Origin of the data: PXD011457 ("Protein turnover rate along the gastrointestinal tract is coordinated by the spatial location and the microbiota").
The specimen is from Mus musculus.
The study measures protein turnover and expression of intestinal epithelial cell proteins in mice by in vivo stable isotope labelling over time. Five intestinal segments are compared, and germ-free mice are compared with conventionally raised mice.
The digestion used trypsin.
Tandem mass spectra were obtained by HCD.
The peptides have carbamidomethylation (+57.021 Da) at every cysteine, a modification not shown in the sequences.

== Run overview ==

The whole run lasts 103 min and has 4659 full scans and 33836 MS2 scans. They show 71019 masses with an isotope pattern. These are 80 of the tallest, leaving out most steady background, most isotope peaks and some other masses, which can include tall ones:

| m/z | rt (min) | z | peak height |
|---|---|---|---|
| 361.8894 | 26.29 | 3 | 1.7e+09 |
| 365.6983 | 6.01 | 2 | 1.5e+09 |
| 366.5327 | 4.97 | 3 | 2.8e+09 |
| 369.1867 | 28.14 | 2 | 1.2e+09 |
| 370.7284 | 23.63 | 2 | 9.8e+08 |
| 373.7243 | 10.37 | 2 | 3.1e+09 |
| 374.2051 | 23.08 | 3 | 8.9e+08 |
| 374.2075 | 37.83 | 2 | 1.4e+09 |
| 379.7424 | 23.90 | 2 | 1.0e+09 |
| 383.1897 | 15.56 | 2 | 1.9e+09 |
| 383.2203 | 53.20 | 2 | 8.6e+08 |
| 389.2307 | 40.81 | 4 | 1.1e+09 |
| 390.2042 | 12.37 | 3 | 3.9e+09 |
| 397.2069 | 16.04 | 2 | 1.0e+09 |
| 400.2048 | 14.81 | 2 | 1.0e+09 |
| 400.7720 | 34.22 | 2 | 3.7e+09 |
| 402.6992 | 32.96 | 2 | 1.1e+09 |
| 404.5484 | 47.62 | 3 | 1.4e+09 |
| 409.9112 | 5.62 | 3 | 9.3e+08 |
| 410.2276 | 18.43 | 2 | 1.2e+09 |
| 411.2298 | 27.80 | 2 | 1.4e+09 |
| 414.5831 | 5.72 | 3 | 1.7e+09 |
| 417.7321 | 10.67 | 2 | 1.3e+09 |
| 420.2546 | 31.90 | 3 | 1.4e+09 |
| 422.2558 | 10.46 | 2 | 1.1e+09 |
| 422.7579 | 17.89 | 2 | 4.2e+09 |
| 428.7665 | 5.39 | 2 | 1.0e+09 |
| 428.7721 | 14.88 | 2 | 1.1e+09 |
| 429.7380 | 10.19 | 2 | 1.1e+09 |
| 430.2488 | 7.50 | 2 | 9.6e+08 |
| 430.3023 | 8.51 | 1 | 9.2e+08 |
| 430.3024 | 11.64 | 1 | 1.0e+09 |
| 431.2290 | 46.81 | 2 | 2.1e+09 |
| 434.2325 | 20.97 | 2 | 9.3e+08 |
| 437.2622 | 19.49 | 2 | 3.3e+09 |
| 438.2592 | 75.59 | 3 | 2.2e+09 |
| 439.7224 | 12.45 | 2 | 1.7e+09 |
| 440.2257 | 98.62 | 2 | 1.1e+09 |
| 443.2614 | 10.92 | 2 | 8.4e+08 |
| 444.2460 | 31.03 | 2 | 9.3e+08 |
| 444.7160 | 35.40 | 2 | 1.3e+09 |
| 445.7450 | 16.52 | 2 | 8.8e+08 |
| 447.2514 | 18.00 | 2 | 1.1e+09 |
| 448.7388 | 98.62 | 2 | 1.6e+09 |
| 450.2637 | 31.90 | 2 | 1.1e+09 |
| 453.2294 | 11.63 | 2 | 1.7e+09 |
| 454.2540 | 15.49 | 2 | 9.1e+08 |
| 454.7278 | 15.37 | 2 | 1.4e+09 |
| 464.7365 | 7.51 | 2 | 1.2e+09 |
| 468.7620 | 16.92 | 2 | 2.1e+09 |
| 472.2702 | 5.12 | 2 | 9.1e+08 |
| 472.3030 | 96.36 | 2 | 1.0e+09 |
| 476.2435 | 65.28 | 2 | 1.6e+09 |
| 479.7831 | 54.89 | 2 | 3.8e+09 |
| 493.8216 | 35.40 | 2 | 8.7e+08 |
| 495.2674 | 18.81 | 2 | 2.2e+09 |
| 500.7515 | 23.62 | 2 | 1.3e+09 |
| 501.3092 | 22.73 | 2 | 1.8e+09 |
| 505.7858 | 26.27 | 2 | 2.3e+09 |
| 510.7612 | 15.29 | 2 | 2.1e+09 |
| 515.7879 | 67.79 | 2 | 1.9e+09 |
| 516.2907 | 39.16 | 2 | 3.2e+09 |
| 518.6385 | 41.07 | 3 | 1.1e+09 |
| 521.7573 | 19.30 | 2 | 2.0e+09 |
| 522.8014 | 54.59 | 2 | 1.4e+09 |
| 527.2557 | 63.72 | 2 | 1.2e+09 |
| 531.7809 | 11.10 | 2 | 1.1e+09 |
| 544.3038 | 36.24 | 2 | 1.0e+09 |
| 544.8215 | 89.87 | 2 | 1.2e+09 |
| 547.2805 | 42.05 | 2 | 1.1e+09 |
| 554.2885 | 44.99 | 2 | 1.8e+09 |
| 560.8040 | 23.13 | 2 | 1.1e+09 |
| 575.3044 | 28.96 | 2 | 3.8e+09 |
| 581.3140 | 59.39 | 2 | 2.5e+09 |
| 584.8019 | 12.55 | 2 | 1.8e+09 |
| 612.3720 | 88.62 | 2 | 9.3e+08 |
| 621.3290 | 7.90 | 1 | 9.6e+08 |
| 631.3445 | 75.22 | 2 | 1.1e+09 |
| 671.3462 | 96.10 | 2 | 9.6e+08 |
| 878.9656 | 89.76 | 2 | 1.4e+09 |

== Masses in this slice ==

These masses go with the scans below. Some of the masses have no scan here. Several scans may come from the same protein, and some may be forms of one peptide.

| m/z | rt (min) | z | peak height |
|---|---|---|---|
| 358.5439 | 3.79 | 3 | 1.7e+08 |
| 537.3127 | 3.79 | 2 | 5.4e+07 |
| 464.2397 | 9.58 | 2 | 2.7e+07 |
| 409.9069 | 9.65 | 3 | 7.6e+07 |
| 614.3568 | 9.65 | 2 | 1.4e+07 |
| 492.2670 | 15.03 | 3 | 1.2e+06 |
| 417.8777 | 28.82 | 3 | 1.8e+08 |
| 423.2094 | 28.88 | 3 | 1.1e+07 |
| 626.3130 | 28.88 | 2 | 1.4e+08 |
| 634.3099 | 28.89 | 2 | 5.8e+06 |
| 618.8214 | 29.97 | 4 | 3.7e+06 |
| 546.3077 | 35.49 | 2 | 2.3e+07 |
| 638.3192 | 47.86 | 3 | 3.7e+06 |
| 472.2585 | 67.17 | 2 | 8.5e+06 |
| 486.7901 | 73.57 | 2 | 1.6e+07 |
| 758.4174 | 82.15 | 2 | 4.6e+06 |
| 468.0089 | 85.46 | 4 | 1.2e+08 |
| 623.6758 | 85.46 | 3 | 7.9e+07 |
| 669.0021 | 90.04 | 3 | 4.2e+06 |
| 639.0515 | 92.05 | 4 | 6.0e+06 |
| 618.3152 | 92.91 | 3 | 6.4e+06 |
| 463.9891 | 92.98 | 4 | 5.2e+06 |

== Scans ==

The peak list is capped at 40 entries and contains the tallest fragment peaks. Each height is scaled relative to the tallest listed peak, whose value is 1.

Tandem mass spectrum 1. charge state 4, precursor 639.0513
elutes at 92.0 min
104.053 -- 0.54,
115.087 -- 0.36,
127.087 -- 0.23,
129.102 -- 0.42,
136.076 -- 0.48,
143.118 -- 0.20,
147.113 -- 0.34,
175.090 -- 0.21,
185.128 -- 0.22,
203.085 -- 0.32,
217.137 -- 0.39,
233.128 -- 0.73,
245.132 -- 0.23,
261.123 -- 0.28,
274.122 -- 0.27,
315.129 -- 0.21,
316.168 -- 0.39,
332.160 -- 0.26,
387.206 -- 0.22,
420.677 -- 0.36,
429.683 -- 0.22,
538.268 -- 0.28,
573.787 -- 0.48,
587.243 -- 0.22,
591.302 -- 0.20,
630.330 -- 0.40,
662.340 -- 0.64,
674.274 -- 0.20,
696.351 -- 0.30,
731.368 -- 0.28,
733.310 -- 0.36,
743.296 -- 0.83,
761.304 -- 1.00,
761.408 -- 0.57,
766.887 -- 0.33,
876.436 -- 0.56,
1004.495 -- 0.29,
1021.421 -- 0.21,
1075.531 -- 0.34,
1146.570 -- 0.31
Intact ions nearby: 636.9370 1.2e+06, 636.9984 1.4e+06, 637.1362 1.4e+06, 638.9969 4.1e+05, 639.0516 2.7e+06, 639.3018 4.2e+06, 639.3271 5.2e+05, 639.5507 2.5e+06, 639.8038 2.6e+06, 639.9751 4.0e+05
Assignment: ADRDESSPYAAMLAAQDVAQRCK [near certain, 99%]
Annotation: [(147.11, "y1"), (591.30, "y4"), (662.34, "y5"), (761.41, "y6"), (876.44, "y7"), (1004.50, "y8"), (1075.53, "y9"), (538.27, "y9^2"), (1146.57, "y10"), (573.79, "y10^2"), (630.33, "y11^2"), (731.37, "y13^2"), (766.89, "y14^2"), (587.24, "b5"), (674.27, "b6"), (761.30, "b7"), (429.68, "b8^2"), (1021.42, "b9"), (129.10, "y1-18"), (743.30, "b7-18"), (420.68, "b8-18^2"), (733.31, "a7"), (175.09, "internal AM-28"), (185.13, "internal LA"), (203.09, "internal AM"), (217.14, "internal ML-28"), (233.13, "internal PY-28"), (245.13, "internal ML"), (261.12, "internal PY"), (274.12, "internal AAM"), (315.13, "internal AQD"), (316.17, "internal AML"), (332.16, "internal PYA"), (387.21, "internal AAML"), (104.05, "immonium M"), (136.08, "immonium Y")]

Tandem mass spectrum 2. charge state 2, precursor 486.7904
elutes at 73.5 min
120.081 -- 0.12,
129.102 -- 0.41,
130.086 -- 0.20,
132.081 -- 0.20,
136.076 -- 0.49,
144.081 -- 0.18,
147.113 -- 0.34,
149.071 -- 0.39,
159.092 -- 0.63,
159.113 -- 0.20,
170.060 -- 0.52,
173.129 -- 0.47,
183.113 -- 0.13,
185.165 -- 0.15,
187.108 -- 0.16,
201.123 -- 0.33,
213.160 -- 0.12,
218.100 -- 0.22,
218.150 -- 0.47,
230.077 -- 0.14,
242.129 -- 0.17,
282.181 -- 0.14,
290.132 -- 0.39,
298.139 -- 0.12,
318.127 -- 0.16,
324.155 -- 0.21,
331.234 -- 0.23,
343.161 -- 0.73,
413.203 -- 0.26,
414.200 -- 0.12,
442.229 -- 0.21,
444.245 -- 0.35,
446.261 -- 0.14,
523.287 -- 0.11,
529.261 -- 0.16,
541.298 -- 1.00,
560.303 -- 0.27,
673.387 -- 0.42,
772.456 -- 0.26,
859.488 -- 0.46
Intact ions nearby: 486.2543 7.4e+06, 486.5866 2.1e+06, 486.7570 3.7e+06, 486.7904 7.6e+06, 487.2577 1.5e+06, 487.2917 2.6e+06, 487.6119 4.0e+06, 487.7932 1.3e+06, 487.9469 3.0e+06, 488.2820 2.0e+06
Assignment: ISVLNDIAK [near certain, 99%]
Annotation: [(147.11, "y1"), (218.15, "y2"), (331.23, "y3"), (446.26, "y4"), (560.30, "y5"), (673.39, "y6"), (772.46, "y7"), (859.49, "y8"), (201.12, "b2"), (129.10, "y1-18"), (130.09, "y1-17"), (183.11, "b2-18"), (282.18, "b3-18"), (173.13, "a2"), (343.16, "internal LND"), (414.20, "internal NDIA"), (442.23, "internal VLND")]

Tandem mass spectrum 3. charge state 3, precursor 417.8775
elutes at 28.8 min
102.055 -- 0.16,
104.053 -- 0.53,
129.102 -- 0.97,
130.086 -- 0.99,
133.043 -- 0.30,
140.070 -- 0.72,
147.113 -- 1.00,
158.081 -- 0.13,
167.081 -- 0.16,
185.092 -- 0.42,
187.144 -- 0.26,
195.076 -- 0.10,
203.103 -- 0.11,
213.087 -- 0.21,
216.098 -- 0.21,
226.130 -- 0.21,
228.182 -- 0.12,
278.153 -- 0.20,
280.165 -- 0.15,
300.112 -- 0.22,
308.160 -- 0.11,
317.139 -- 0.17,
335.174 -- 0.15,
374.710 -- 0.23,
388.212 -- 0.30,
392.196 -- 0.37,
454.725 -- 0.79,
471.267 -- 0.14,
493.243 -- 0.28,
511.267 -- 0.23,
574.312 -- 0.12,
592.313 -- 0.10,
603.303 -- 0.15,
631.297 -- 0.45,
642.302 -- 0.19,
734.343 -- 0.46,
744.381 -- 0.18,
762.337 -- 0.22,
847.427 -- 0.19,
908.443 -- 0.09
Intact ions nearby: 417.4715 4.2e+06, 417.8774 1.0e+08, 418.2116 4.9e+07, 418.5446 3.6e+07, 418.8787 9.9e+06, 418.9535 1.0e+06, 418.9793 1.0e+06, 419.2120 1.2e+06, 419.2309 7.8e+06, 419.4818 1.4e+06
Assignment: ETICRVTGGMK [near certain, 99%]
Annotation: [(147.11, "y1"), (278.15, "y2"), (335.17, "y3"), (392.20, "y4"), (493.24, "y5"), (592.31, "y6"), (374.71, "y7^2"), (908.44, "y8"), (454.73, "y8^2"), (511.27, "y9^2"), (129.10, "y1-18"), (130.09, "y1-17"), (213.09, "b2-18"), (642.30, "b5-18"), (102.06, "a1"), (203.10, "a2"), (216.10, "internal TGG"), (317.14, "internal CR"), (104.05, "immonium M"), (133.04, "immonium C(cam)")]

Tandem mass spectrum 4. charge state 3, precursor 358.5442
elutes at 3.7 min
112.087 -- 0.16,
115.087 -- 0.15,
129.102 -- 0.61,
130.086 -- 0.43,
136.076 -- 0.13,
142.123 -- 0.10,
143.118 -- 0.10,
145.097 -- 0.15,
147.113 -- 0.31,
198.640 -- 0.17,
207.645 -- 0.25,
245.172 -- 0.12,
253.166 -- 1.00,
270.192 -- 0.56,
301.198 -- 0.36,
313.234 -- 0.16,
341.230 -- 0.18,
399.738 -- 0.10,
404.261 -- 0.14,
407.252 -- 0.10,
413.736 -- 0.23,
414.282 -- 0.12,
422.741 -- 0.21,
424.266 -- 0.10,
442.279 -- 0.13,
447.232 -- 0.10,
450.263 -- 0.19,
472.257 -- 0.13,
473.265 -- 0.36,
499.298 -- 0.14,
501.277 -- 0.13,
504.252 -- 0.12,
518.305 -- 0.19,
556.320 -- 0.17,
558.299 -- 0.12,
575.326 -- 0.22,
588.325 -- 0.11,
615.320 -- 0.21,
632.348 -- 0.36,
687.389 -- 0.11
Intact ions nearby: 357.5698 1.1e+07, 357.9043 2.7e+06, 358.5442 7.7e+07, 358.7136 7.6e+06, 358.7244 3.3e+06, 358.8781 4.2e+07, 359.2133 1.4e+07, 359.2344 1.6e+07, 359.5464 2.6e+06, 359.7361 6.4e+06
Assignment: LRATGGNRTK [near certain, 99%]
Annotation: [(147.11, "y1"), (404.26, "y3"), (518.31, "y4"), (575.33, "y5"), (632.35, "y6"), (270.19, "b2"), (341.23, "b3"), (442.28, "b4"), (499.30, "b5"), (556.32, "b6"), (413.74, "b8^2"), (129.10, "y1-18"), (130.09, "y1-17"), (501.28, "y4-17"), (558.30, "y5-17"), (615.32, "y6-17"), (472.26, "y9-17^2"), (253.17, "b2-17"), (424.27, "b4-18"), (313.23, "a3"), (414.28, "a4"), (112.09, "immonium R-17")]

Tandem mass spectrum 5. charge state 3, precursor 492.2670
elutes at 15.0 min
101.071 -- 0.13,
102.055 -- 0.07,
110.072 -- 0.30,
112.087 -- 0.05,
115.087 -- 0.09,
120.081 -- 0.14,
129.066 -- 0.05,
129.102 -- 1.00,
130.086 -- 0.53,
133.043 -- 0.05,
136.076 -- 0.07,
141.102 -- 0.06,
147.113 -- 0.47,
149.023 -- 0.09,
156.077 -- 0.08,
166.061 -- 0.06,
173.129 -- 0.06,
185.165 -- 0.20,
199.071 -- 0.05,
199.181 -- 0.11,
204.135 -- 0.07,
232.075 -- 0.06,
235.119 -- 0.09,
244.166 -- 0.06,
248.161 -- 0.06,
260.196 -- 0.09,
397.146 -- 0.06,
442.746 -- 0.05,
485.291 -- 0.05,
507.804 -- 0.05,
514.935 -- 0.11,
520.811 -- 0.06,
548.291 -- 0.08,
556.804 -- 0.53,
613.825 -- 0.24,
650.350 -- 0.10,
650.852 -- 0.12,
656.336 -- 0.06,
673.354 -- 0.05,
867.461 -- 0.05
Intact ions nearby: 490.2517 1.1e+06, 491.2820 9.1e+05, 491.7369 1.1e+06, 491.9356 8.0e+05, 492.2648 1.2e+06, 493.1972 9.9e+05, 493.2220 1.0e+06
Assignment: ILRQRCGLDNTK isolated at M+1 [likely, 65%] or ILRQRCGLDN[Deamidated]TK [long shot, 5%] or another sequence or form [long shot, 30%]
Annotation (first sequence): [(147.11, "y1"), (248.16, "y2"), (442.75, "b7^2"), (556.80, "b9^2"), (613.83, "b10^2"), (129.10, "y1-18"), (130.09, "y1-17"), (867.46, "b7-17"), (548.29, "b9-17^2"), (199.18, "a2"), (101.07, "immonium Q"), (112.09, "immonium R-17"), (133.04, "immonium C(cam)")]

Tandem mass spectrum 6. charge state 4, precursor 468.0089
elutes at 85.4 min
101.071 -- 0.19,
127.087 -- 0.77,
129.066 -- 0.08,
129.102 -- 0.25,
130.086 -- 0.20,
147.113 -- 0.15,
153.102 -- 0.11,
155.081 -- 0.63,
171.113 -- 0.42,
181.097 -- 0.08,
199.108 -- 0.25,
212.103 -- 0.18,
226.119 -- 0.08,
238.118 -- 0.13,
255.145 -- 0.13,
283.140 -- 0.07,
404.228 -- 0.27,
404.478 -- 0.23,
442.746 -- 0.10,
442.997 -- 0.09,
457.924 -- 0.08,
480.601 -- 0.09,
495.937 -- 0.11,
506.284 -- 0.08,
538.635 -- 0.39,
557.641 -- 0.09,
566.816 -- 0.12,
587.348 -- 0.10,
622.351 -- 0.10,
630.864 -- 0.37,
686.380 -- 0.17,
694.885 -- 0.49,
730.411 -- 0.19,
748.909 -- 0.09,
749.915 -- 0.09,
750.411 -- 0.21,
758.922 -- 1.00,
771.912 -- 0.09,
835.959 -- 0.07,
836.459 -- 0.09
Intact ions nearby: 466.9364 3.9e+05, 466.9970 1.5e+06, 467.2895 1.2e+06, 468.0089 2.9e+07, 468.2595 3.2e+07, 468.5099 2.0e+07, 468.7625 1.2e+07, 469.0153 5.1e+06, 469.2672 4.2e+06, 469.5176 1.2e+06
Assignment: TPGPGAQSALRALARSGMK [very likely, 90%]
Annotation: [(147.11, "y1"), (587.35, "y11^2"), (630.86, "y12^2"), (730.41, "y14^2"), (758.92, "y15^2"), (506.28, "y15^3"), (538.64, "y16^3"), (404.23, "y16^4"), (835.96, "y17^2"), (557.64, "y17^3"), (442.75, "y18^4"), (199.11, "b2"), (129.10, "y1-18"), (130.09, "y1-17"), (622.35, "y12-17^2"), (686.38, "y13-17^2"), (749.92, "y15-18^2"), (750.41, "y15-17^2"), (181.10, "b2-18"), (238.12, "b3-18"), (171.11, "a2"), (127.09, "internal PG-28"), (129.07, "internal GA"), (155.08, "internal PG"), (212.10, "internal GPG"), (226.12, "internal PGA"), (283.14, "internal GPGA"), (101.07, "immonium Q"), (404.48, "y16^4 isotope"), (443.00, "y18^4 isotope"), (836.46, "y17^2 isotope")]

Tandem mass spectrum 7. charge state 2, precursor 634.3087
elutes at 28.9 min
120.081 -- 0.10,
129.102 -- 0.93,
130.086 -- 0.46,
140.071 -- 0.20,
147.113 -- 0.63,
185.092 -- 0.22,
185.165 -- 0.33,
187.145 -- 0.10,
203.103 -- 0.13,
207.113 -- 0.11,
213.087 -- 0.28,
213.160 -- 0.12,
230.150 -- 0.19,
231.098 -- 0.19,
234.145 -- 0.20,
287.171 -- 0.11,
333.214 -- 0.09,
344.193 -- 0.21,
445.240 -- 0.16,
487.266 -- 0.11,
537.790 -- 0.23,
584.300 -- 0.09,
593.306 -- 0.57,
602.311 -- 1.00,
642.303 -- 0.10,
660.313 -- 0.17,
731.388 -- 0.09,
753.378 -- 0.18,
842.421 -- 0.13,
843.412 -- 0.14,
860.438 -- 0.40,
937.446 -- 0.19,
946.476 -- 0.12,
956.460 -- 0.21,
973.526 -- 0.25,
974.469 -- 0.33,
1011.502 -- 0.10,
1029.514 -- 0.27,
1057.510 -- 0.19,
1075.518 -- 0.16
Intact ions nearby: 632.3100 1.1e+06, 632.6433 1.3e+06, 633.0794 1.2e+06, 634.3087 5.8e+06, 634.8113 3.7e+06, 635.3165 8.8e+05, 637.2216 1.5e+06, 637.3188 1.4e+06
Assignment: ETICRVTGGM[Oxidation]K [near certain, 99%]
Annotation: [(147.11, "y1"), (231.10, "b2"), (660.31, "b5"), (974.47, "b9"), (129.10, "y1-18"), (130.09, "y1-17"), (230.15, "y2-64"), (287.17, "y3-64"), (344.19, "y4-64"), (445.24, "y5-64"), (860.44, "y8-64"), (973.53, "y9-64"), (213.09, "b2-18"), (642.30, "b5-18"), (842.42, "b7-18"), (956.46, "b9-18"), (1057.51, "b10-64"), (203.10, "a2"), (946.48, "a9"), (602.31, "parent-64^2")]

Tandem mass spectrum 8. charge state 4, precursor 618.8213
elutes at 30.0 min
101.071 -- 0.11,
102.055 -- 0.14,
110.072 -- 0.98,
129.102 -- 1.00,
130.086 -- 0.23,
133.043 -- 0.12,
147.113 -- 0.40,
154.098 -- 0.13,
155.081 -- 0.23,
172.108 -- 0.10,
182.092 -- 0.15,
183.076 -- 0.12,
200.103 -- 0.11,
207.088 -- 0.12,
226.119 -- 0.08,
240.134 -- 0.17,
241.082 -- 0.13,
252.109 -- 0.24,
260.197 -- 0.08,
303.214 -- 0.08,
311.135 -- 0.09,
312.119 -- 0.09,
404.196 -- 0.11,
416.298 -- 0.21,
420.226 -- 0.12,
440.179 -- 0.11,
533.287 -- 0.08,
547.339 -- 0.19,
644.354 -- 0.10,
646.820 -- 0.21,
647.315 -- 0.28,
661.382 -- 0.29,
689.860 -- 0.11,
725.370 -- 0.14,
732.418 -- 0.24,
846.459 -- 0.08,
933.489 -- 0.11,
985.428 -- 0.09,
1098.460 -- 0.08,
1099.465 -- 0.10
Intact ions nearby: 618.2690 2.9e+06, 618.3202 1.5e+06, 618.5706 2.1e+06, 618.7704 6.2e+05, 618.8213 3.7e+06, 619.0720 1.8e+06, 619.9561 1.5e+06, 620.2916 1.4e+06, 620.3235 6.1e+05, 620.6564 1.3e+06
Assignment: QAEEKPQRTQNINSNANMLRK isolated at M+2 [very likely, 90%]
Annotation: [(147.11, "y1"), (303.21, "y2"), (416.30, "y3"), (547.34, "y4"), (661.38, "y5"), (732.42, "y6"), (846.46, "y7"), (933.49, "y8"), (200.10, "b2"), (129.10, "y1-18"), (130.09, "y1-17"), (644.35, "y5-17"), (182.09, "b2-18"), (183.08, "b2-17"), (311.14, "b3-18"), (312.12, "b3-17"), (440.18, "b4-18"), (646.82, "b11-18^2"), (647.32, "b11-17^2"), (101.07, "a1"), (172.11, "a2"), (226.12, "internal PQ"), (725.37, "internal PQRTQN"), (102.06, "immonium E")]

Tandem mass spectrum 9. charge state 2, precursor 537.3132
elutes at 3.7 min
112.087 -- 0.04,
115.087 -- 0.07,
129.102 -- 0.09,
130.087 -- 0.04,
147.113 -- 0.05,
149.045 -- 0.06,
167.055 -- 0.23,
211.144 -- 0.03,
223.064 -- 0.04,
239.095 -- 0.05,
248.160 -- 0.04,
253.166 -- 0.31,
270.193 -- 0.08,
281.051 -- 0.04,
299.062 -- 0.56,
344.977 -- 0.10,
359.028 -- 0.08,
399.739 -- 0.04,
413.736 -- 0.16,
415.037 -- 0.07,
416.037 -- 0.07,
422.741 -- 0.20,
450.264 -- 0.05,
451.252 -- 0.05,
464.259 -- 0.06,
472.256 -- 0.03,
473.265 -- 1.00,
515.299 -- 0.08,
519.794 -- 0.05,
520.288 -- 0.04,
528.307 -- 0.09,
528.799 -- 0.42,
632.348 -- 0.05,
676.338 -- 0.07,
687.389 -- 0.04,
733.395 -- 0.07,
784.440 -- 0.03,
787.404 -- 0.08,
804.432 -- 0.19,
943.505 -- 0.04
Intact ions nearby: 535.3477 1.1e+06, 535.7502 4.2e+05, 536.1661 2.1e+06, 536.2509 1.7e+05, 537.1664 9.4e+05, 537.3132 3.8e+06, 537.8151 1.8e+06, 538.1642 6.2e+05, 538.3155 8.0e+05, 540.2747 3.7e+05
The same neutral mass as scan 4, in a different charge state and at about the same time. The peaks in common include that scan's b2, b8^2, y1 and y6.
Assignment: LRATGGNRTK [near certain, 99%]
Annotation: [(147.11, "y1"), (248.16, "y2"), (632.35, "y6"), (733.40, "y7"), (804.43, "y8"), (270.19, "b2"), (413.74, "b8^2"), (464.26, "b9^2"), (129.10, "y1-18"), (130.09, "y1-17"), (787.40, "y8-17"), (943.51, "y9-17"), (472.26, "y9-17^2"), (253.17, "b2-17"), (528.31, "parent-18^2"), (528.80, "parent-17^2"), (112.09, "immonium R-17")]

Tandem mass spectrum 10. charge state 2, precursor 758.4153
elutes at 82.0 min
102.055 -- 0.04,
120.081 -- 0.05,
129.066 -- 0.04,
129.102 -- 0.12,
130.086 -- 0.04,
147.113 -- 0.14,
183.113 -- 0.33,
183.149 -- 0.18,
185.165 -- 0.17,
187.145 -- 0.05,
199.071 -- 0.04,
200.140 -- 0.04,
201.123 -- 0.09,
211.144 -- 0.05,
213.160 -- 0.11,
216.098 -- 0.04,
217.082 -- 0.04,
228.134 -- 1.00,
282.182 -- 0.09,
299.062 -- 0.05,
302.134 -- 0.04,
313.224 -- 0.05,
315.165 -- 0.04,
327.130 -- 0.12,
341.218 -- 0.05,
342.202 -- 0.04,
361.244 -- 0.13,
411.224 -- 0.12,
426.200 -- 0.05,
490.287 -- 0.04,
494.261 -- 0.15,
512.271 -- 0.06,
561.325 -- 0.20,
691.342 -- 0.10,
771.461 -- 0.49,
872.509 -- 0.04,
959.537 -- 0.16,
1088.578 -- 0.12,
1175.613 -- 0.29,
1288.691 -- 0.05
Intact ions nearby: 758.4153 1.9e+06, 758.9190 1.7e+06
Assignment: GAVISESTPIAETIK [near certain, 99%]
Annotation: [(147.11, "y1"), (361.24, "y3"), (490.29, "y4"), (561.33, "y5"), (771.46, "y7"), (872.51, "y8"), (959.54, "y9"), (1088.58, "y10"), (1175.61, "y11"), (1288.69, "y12"), (129.07, "b2"), (228.13, "b3"), (341.22, "b4"), (129.10, "y1-18"), (130.09, "y1-17"), (200.14, "a3"), (313.22, "a4"), (183.11, "internal IS-18"), (183.15, "internal PI-28"), (185.17, "internal VI-28"), (199.07, "internal SE-18"), (201.12, "internal IS"), (211.14, "internal PI"), (213.16, "internal VI"), (217.08, "internal SE"), (282.18, "internal PIA"), (302.13, "internal AET"), (411.22, "internal PIAE"), (512.27, "internal PIAET"), (102.06, "immonium E")]

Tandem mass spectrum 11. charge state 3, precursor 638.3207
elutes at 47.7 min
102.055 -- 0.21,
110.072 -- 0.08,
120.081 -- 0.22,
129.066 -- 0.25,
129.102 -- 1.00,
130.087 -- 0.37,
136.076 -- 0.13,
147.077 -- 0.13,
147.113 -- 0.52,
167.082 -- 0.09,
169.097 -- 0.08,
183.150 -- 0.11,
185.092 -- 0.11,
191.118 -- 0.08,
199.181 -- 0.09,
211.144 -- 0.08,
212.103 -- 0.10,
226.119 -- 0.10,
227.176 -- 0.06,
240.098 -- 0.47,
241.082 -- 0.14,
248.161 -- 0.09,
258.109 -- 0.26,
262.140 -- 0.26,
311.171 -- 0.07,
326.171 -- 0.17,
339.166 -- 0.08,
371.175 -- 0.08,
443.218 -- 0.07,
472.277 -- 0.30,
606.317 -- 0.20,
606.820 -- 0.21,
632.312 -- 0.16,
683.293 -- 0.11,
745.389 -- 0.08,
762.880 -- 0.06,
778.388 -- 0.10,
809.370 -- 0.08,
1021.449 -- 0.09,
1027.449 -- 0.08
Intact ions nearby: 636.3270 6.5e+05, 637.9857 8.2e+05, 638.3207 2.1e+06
Assignment: EQVPRGCPDKLCPLDK isolated at M+1 [very likely, 90%]
Annotation: [(147.11, "y1"), (262.14, "y2"), (472.28, "y4"), (632.31, "y5"), (745.39, "y6"), (778.39, "y13^2"), (258.11, "b2"), (129.10, "y1-18"), (130.09, "y1-17"), (240.10, "b2-18"), (241.08, "b2-17"), (339.17, "b3-18"), (809.37, "b7-18"), (1021.45, "b9-18"), (102.06, "a1"), (183.15, "internal PL-28"), (211.14, "internal PL"), (326.17, "internal PLD"), (371.18, "internal LCP"), (683.29, "internal PRGCPD")]

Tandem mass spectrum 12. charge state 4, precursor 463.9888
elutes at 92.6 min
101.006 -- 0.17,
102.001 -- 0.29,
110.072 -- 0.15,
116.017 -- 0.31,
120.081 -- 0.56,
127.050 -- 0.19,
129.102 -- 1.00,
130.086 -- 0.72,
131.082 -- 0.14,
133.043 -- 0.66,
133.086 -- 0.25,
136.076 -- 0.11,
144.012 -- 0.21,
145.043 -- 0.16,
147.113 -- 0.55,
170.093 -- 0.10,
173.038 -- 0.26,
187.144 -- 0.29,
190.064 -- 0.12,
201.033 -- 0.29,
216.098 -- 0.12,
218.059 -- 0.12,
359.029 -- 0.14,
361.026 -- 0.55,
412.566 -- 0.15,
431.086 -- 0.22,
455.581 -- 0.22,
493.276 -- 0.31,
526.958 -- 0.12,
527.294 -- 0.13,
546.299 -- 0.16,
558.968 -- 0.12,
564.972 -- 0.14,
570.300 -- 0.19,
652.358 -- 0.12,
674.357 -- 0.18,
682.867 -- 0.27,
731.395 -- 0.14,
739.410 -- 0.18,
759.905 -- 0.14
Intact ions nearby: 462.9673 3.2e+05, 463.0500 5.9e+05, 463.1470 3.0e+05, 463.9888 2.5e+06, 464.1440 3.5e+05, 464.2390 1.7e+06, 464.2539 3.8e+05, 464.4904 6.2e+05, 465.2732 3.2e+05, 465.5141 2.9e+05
Assignment: CGGTLEERAQRLFSTK [very likely, 90%]
Annotation: [(147.11, "y1"), (412.57, "y10^3"), (682.87, "y11^2"), (455.58, "y11^3"), (739.41, "y12^2"), (493.28, "y12^3"), (526.96, "y13^3"), (564.97, "y15^3"), (218.06, "b2"), (129.10, "y1-18"), (130.09, "y1-17"), (674.36, "y11-17^2"), (133.04, "a1"), (190.06, "a2"), (216.10, "internal GGT"), (120.08, "immonium F"), (527.29, "y13^3 isotope")]

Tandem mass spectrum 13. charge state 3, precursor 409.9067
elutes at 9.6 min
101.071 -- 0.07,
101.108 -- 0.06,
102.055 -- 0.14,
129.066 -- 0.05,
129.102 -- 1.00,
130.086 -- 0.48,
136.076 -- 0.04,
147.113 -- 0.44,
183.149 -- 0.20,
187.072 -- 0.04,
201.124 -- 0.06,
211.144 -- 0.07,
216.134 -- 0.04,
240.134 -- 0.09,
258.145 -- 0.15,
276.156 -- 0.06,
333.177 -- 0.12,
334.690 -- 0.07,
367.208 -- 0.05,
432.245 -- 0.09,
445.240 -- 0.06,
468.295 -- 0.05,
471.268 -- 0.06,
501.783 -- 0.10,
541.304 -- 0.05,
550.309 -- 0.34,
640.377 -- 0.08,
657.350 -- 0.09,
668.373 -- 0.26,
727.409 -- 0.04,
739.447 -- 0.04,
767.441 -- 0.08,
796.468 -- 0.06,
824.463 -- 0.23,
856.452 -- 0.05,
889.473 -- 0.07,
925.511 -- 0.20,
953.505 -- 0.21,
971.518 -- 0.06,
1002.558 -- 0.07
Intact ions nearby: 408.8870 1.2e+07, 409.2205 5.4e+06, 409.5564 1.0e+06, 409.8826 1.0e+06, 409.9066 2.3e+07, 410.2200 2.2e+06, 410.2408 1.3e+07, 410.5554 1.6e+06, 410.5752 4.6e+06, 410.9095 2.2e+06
Assignment: KPLTRAEVGEK [near certain, 99%]
Annotation: [(147.11, "y1"), (276.16, "y2"), (333.18, "y3"), (432.25, "y4"), (889.47, "y8"), (445.24, "y8^2"), (1002.56, "y9"), (501.78, "y9^2"), (550.31, "y10^2"), (367.21, "y10^3"), (796.47, "b7"), (541.30, "b10^2"), (129.10, "y1-18"), (130.09, "y1-17"), (258.15, "y2-18"), (101.11, "a1"), (468.30, "internal PLTR"), (668.37, "internal PLTRAE"), (102.06, "immonium E")]

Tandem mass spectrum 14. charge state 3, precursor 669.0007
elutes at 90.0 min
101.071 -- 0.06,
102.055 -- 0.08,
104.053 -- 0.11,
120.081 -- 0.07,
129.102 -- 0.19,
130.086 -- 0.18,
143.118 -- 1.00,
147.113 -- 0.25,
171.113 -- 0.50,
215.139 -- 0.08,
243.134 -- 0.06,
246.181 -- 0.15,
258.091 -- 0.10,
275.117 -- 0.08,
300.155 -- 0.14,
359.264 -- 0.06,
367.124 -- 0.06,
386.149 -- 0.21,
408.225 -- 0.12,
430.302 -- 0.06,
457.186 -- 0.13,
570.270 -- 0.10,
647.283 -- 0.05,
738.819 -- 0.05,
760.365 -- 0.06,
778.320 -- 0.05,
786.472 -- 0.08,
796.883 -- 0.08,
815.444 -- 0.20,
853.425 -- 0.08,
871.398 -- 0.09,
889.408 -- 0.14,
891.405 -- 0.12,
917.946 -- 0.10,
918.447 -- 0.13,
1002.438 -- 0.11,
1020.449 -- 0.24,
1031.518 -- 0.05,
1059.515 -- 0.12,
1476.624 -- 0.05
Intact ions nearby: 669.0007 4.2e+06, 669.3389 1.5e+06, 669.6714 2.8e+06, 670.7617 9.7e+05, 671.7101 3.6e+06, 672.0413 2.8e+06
Assignment: AVELMERTEMPCQALVK [near certain, 99%]
Annotation: [(147.11, "y1"), (246.18, "y2"), (359.26, "y3"), (430.30, "y4"), (815.44, "y7"), (408.23, "y7^2"), (796.88, "y13^2"), (853.43, "y14^2"), (917.95, "y15^2"), (171.11, "b2"), (300.16, "b3"), (1059.52, "b9"), (129.10, "y1-18"), (130.09, "y1-17"), (143.12, "a2"), (1031.52, "a9"), (215.14, "internal EL-28"), (243.13, "internal EL"), (258.09, "internal PC"), (386.15, "internal PCQ"), (457.19, "internal PCQA"), (570.27, "internal PCQAL"), (101.07, "immonium Q"), (102.06, "immonium E"), (104.05, "immonium M"), (918.45, "y15^2 isotope")]

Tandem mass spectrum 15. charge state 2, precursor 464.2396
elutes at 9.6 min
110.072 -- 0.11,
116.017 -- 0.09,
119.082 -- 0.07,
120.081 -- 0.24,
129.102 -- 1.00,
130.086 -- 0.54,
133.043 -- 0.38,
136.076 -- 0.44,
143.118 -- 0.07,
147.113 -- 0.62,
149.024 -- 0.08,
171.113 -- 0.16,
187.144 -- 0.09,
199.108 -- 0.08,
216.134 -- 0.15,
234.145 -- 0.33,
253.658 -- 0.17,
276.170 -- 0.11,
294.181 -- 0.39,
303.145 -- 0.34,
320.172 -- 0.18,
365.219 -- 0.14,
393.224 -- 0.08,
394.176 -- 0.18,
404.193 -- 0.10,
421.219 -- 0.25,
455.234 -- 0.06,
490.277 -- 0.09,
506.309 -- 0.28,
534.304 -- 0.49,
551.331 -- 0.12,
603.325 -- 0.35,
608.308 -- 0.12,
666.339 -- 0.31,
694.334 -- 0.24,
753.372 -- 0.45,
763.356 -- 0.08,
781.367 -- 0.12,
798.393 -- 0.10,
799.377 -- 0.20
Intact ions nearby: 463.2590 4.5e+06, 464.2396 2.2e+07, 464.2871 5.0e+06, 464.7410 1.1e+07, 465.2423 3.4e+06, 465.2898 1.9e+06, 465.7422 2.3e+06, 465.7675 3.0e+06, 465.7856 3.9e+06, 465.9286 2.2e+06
Assignment: YRTLCSK [near certain, 99%]
Annotation: [(147.11, "y1"), (234.15, "y2"), (394.18, "y3"), (608.31, "y5"), (320.17, "b2"), (421.22, "b3"), (534.30, "b4"), (694.33, "b5"), (781.37, "b6"), (129.10, "y1-18"), (130.09, "y1-17"), (216.13, "y2-18"), (303.15, "b2-17"), (404.19, "b3-17"), (763.36, "b6-18"), (393.22, "a3"), (506.31, "a4"), (666.34, "a5"), (753.37, "a6"), (455.23, "parent-18^2"), (133.04, "immonium C(cam)"), (136.08, "immonium Y")]

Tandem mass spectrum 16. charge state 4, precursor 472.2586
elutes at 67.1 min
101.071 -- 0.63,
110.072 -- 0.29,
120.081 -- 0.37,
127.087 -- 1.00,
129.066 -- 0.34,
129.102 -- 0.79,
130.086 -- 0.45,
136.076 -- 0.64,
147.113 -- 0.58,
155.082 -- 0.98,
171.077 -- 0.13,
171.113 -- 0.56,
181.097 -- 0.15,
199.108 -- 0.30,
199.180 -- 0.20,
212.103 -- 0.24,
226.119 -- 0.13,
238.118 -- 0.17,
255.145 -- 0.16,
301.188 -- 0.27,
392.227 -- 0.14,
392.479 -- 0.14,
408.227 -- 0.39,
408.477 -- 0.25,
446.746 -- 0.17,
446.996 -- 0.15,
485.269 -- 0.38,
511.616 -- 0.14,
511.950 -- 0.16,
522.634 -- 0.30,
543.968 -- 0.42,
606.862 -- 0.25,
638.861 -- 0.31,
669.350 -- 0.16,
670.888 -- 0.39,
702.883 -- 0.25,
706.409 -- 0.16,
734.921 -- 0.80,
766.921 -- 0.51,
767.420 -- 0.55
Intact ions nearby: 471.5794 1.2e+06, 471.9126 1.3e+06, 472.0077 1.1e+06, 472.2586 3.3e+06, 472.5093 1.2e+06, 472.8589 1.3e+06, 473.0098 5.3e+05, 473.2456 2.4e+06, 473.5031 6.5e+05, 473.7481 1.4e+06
Assignment: TPGPGAQSALRALARSGM[Oxidation]K isolated at M+1 [very likely, 90%]
Annotation: [(147.11, "y1"), (638.86, "y12^2"), (766.92, "y15^2"), (511.62, "y15^3"), (543.97, "y16^3"), (408.23, "y16^4"), (446.75, "y18^4"), (199.11, "b2"), (129.10, "y1-18"), (130.09, "y1-17"), (606.86, "y12-64^2"), (734.92, "y15-64^2"), (181.10, "b2-18"), (238.12, "b3-18"), (171.11, "a2"), (212.10, "internal GPG"), (226.12, "internal PGA"), (101.07, "immonium Q"), (408.48, "y16^4 isotope"), (447.00, "y18^4 isotope"), (511.95, "y15^3 isotope"), (767.42, "y15^2 isotope")]

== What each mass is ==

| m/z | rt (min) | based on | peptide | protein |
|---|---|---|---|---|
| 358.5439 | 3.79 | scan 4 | LRATGGNRTK | Rps14 |
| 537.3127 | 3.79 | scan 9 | LRATGGNRTK | Rps14 |
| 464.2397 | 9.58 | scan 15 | YRTLCSK | Acp6 |
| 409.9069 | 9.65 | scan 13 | KPLTRAEVGEK | Tmpo |
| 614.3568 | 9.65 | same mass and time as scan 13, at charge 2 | KPLTRAEVGEK | Tmpo |
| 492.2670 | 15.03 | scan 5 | ILRQRCGLDNTK isolated at M+1 (uncertain) | Ckap5, if the peptide is right |
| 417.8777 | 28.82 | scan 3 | ETICRVTGGMK | Rps14 |
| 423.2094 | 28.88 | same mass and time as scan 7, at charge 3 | ETICRVTGGM[Oxidation]K | Rps14 |
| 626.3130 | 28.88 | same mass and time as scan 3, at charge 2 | ETICRVTGGMK | Rps14 |
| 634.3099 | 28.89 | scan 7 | ETICRVTGGM[Oxidation]K | Rps14 |
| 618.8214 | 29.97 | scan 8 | QAEEKPQRTQNINSNANMLRK isolated at M+2 | Ckap5 |
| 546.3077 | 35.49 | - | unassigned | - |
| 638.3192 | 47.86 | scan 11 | EQVPRGCPDKLCPLDK isolated at M+1 | Acp6 |
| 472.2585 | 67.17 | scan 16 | TPGPGAQSALRALARSGM[Oxidation]K isolated at M+1 | Rps14 |
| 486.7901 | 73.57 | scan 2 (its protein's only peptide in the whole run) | ISVLNDIAK | Gucy2c (rests on one peptide) |
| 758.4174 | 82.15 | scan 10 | GAVISESTPIAETIK | Tmpo |
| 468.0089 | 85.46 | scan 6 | TPGPGAQSALRALARSGMK | Rps14 |
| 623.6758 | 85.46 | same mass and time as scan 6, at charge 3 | TPGPGAQSALRALARSGMK | Rps14 |
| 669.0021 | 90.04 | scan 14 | AVELMERTEMPCQALVK | Ckap5 |
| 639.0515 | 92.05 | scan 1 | ADRDESSPYAAMLAAQDVAQRCK | Rps14 |
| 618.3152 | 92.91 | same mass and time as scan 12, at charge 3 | CGGTLEERAQRLFSTK | Sf3a3 |
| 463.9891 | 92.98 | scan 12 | CGGTLEERAQRLFSTK | Sf3a3 |

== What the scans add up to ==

- Scans 1, 3, 4, 6, 7, 9 and 16: 4 peptides of Small ribosomal subunit protein uS11 (Rps14, P62264). These scans cover residues 51-61, 64-86 and 97-125 of its 151 residues.
- Scans 8 and 14: 2 peptides of Cytoskeleton-associated protein 5 (Ckap5, A2AGT5). These scans cover residues 626-642 and 1434-1454 of its 2032 residues. Scan 5 may belong here too.
- Scans 10 and 13: 2 peptides of Lamina-associated polypeptide 2, isoforms beta/delta/epsilon/gamma (Tmpo, Q61029). These scans cover residues 271-285 and 323-333 of its 452 residues.
- Scans 11 and 15: 2 peptides of Lysophosphatidic acid phosphatase type 6 (Acp6, Q8BP40). These scans cover residues 374-389 and 404-410 of its 418 residues.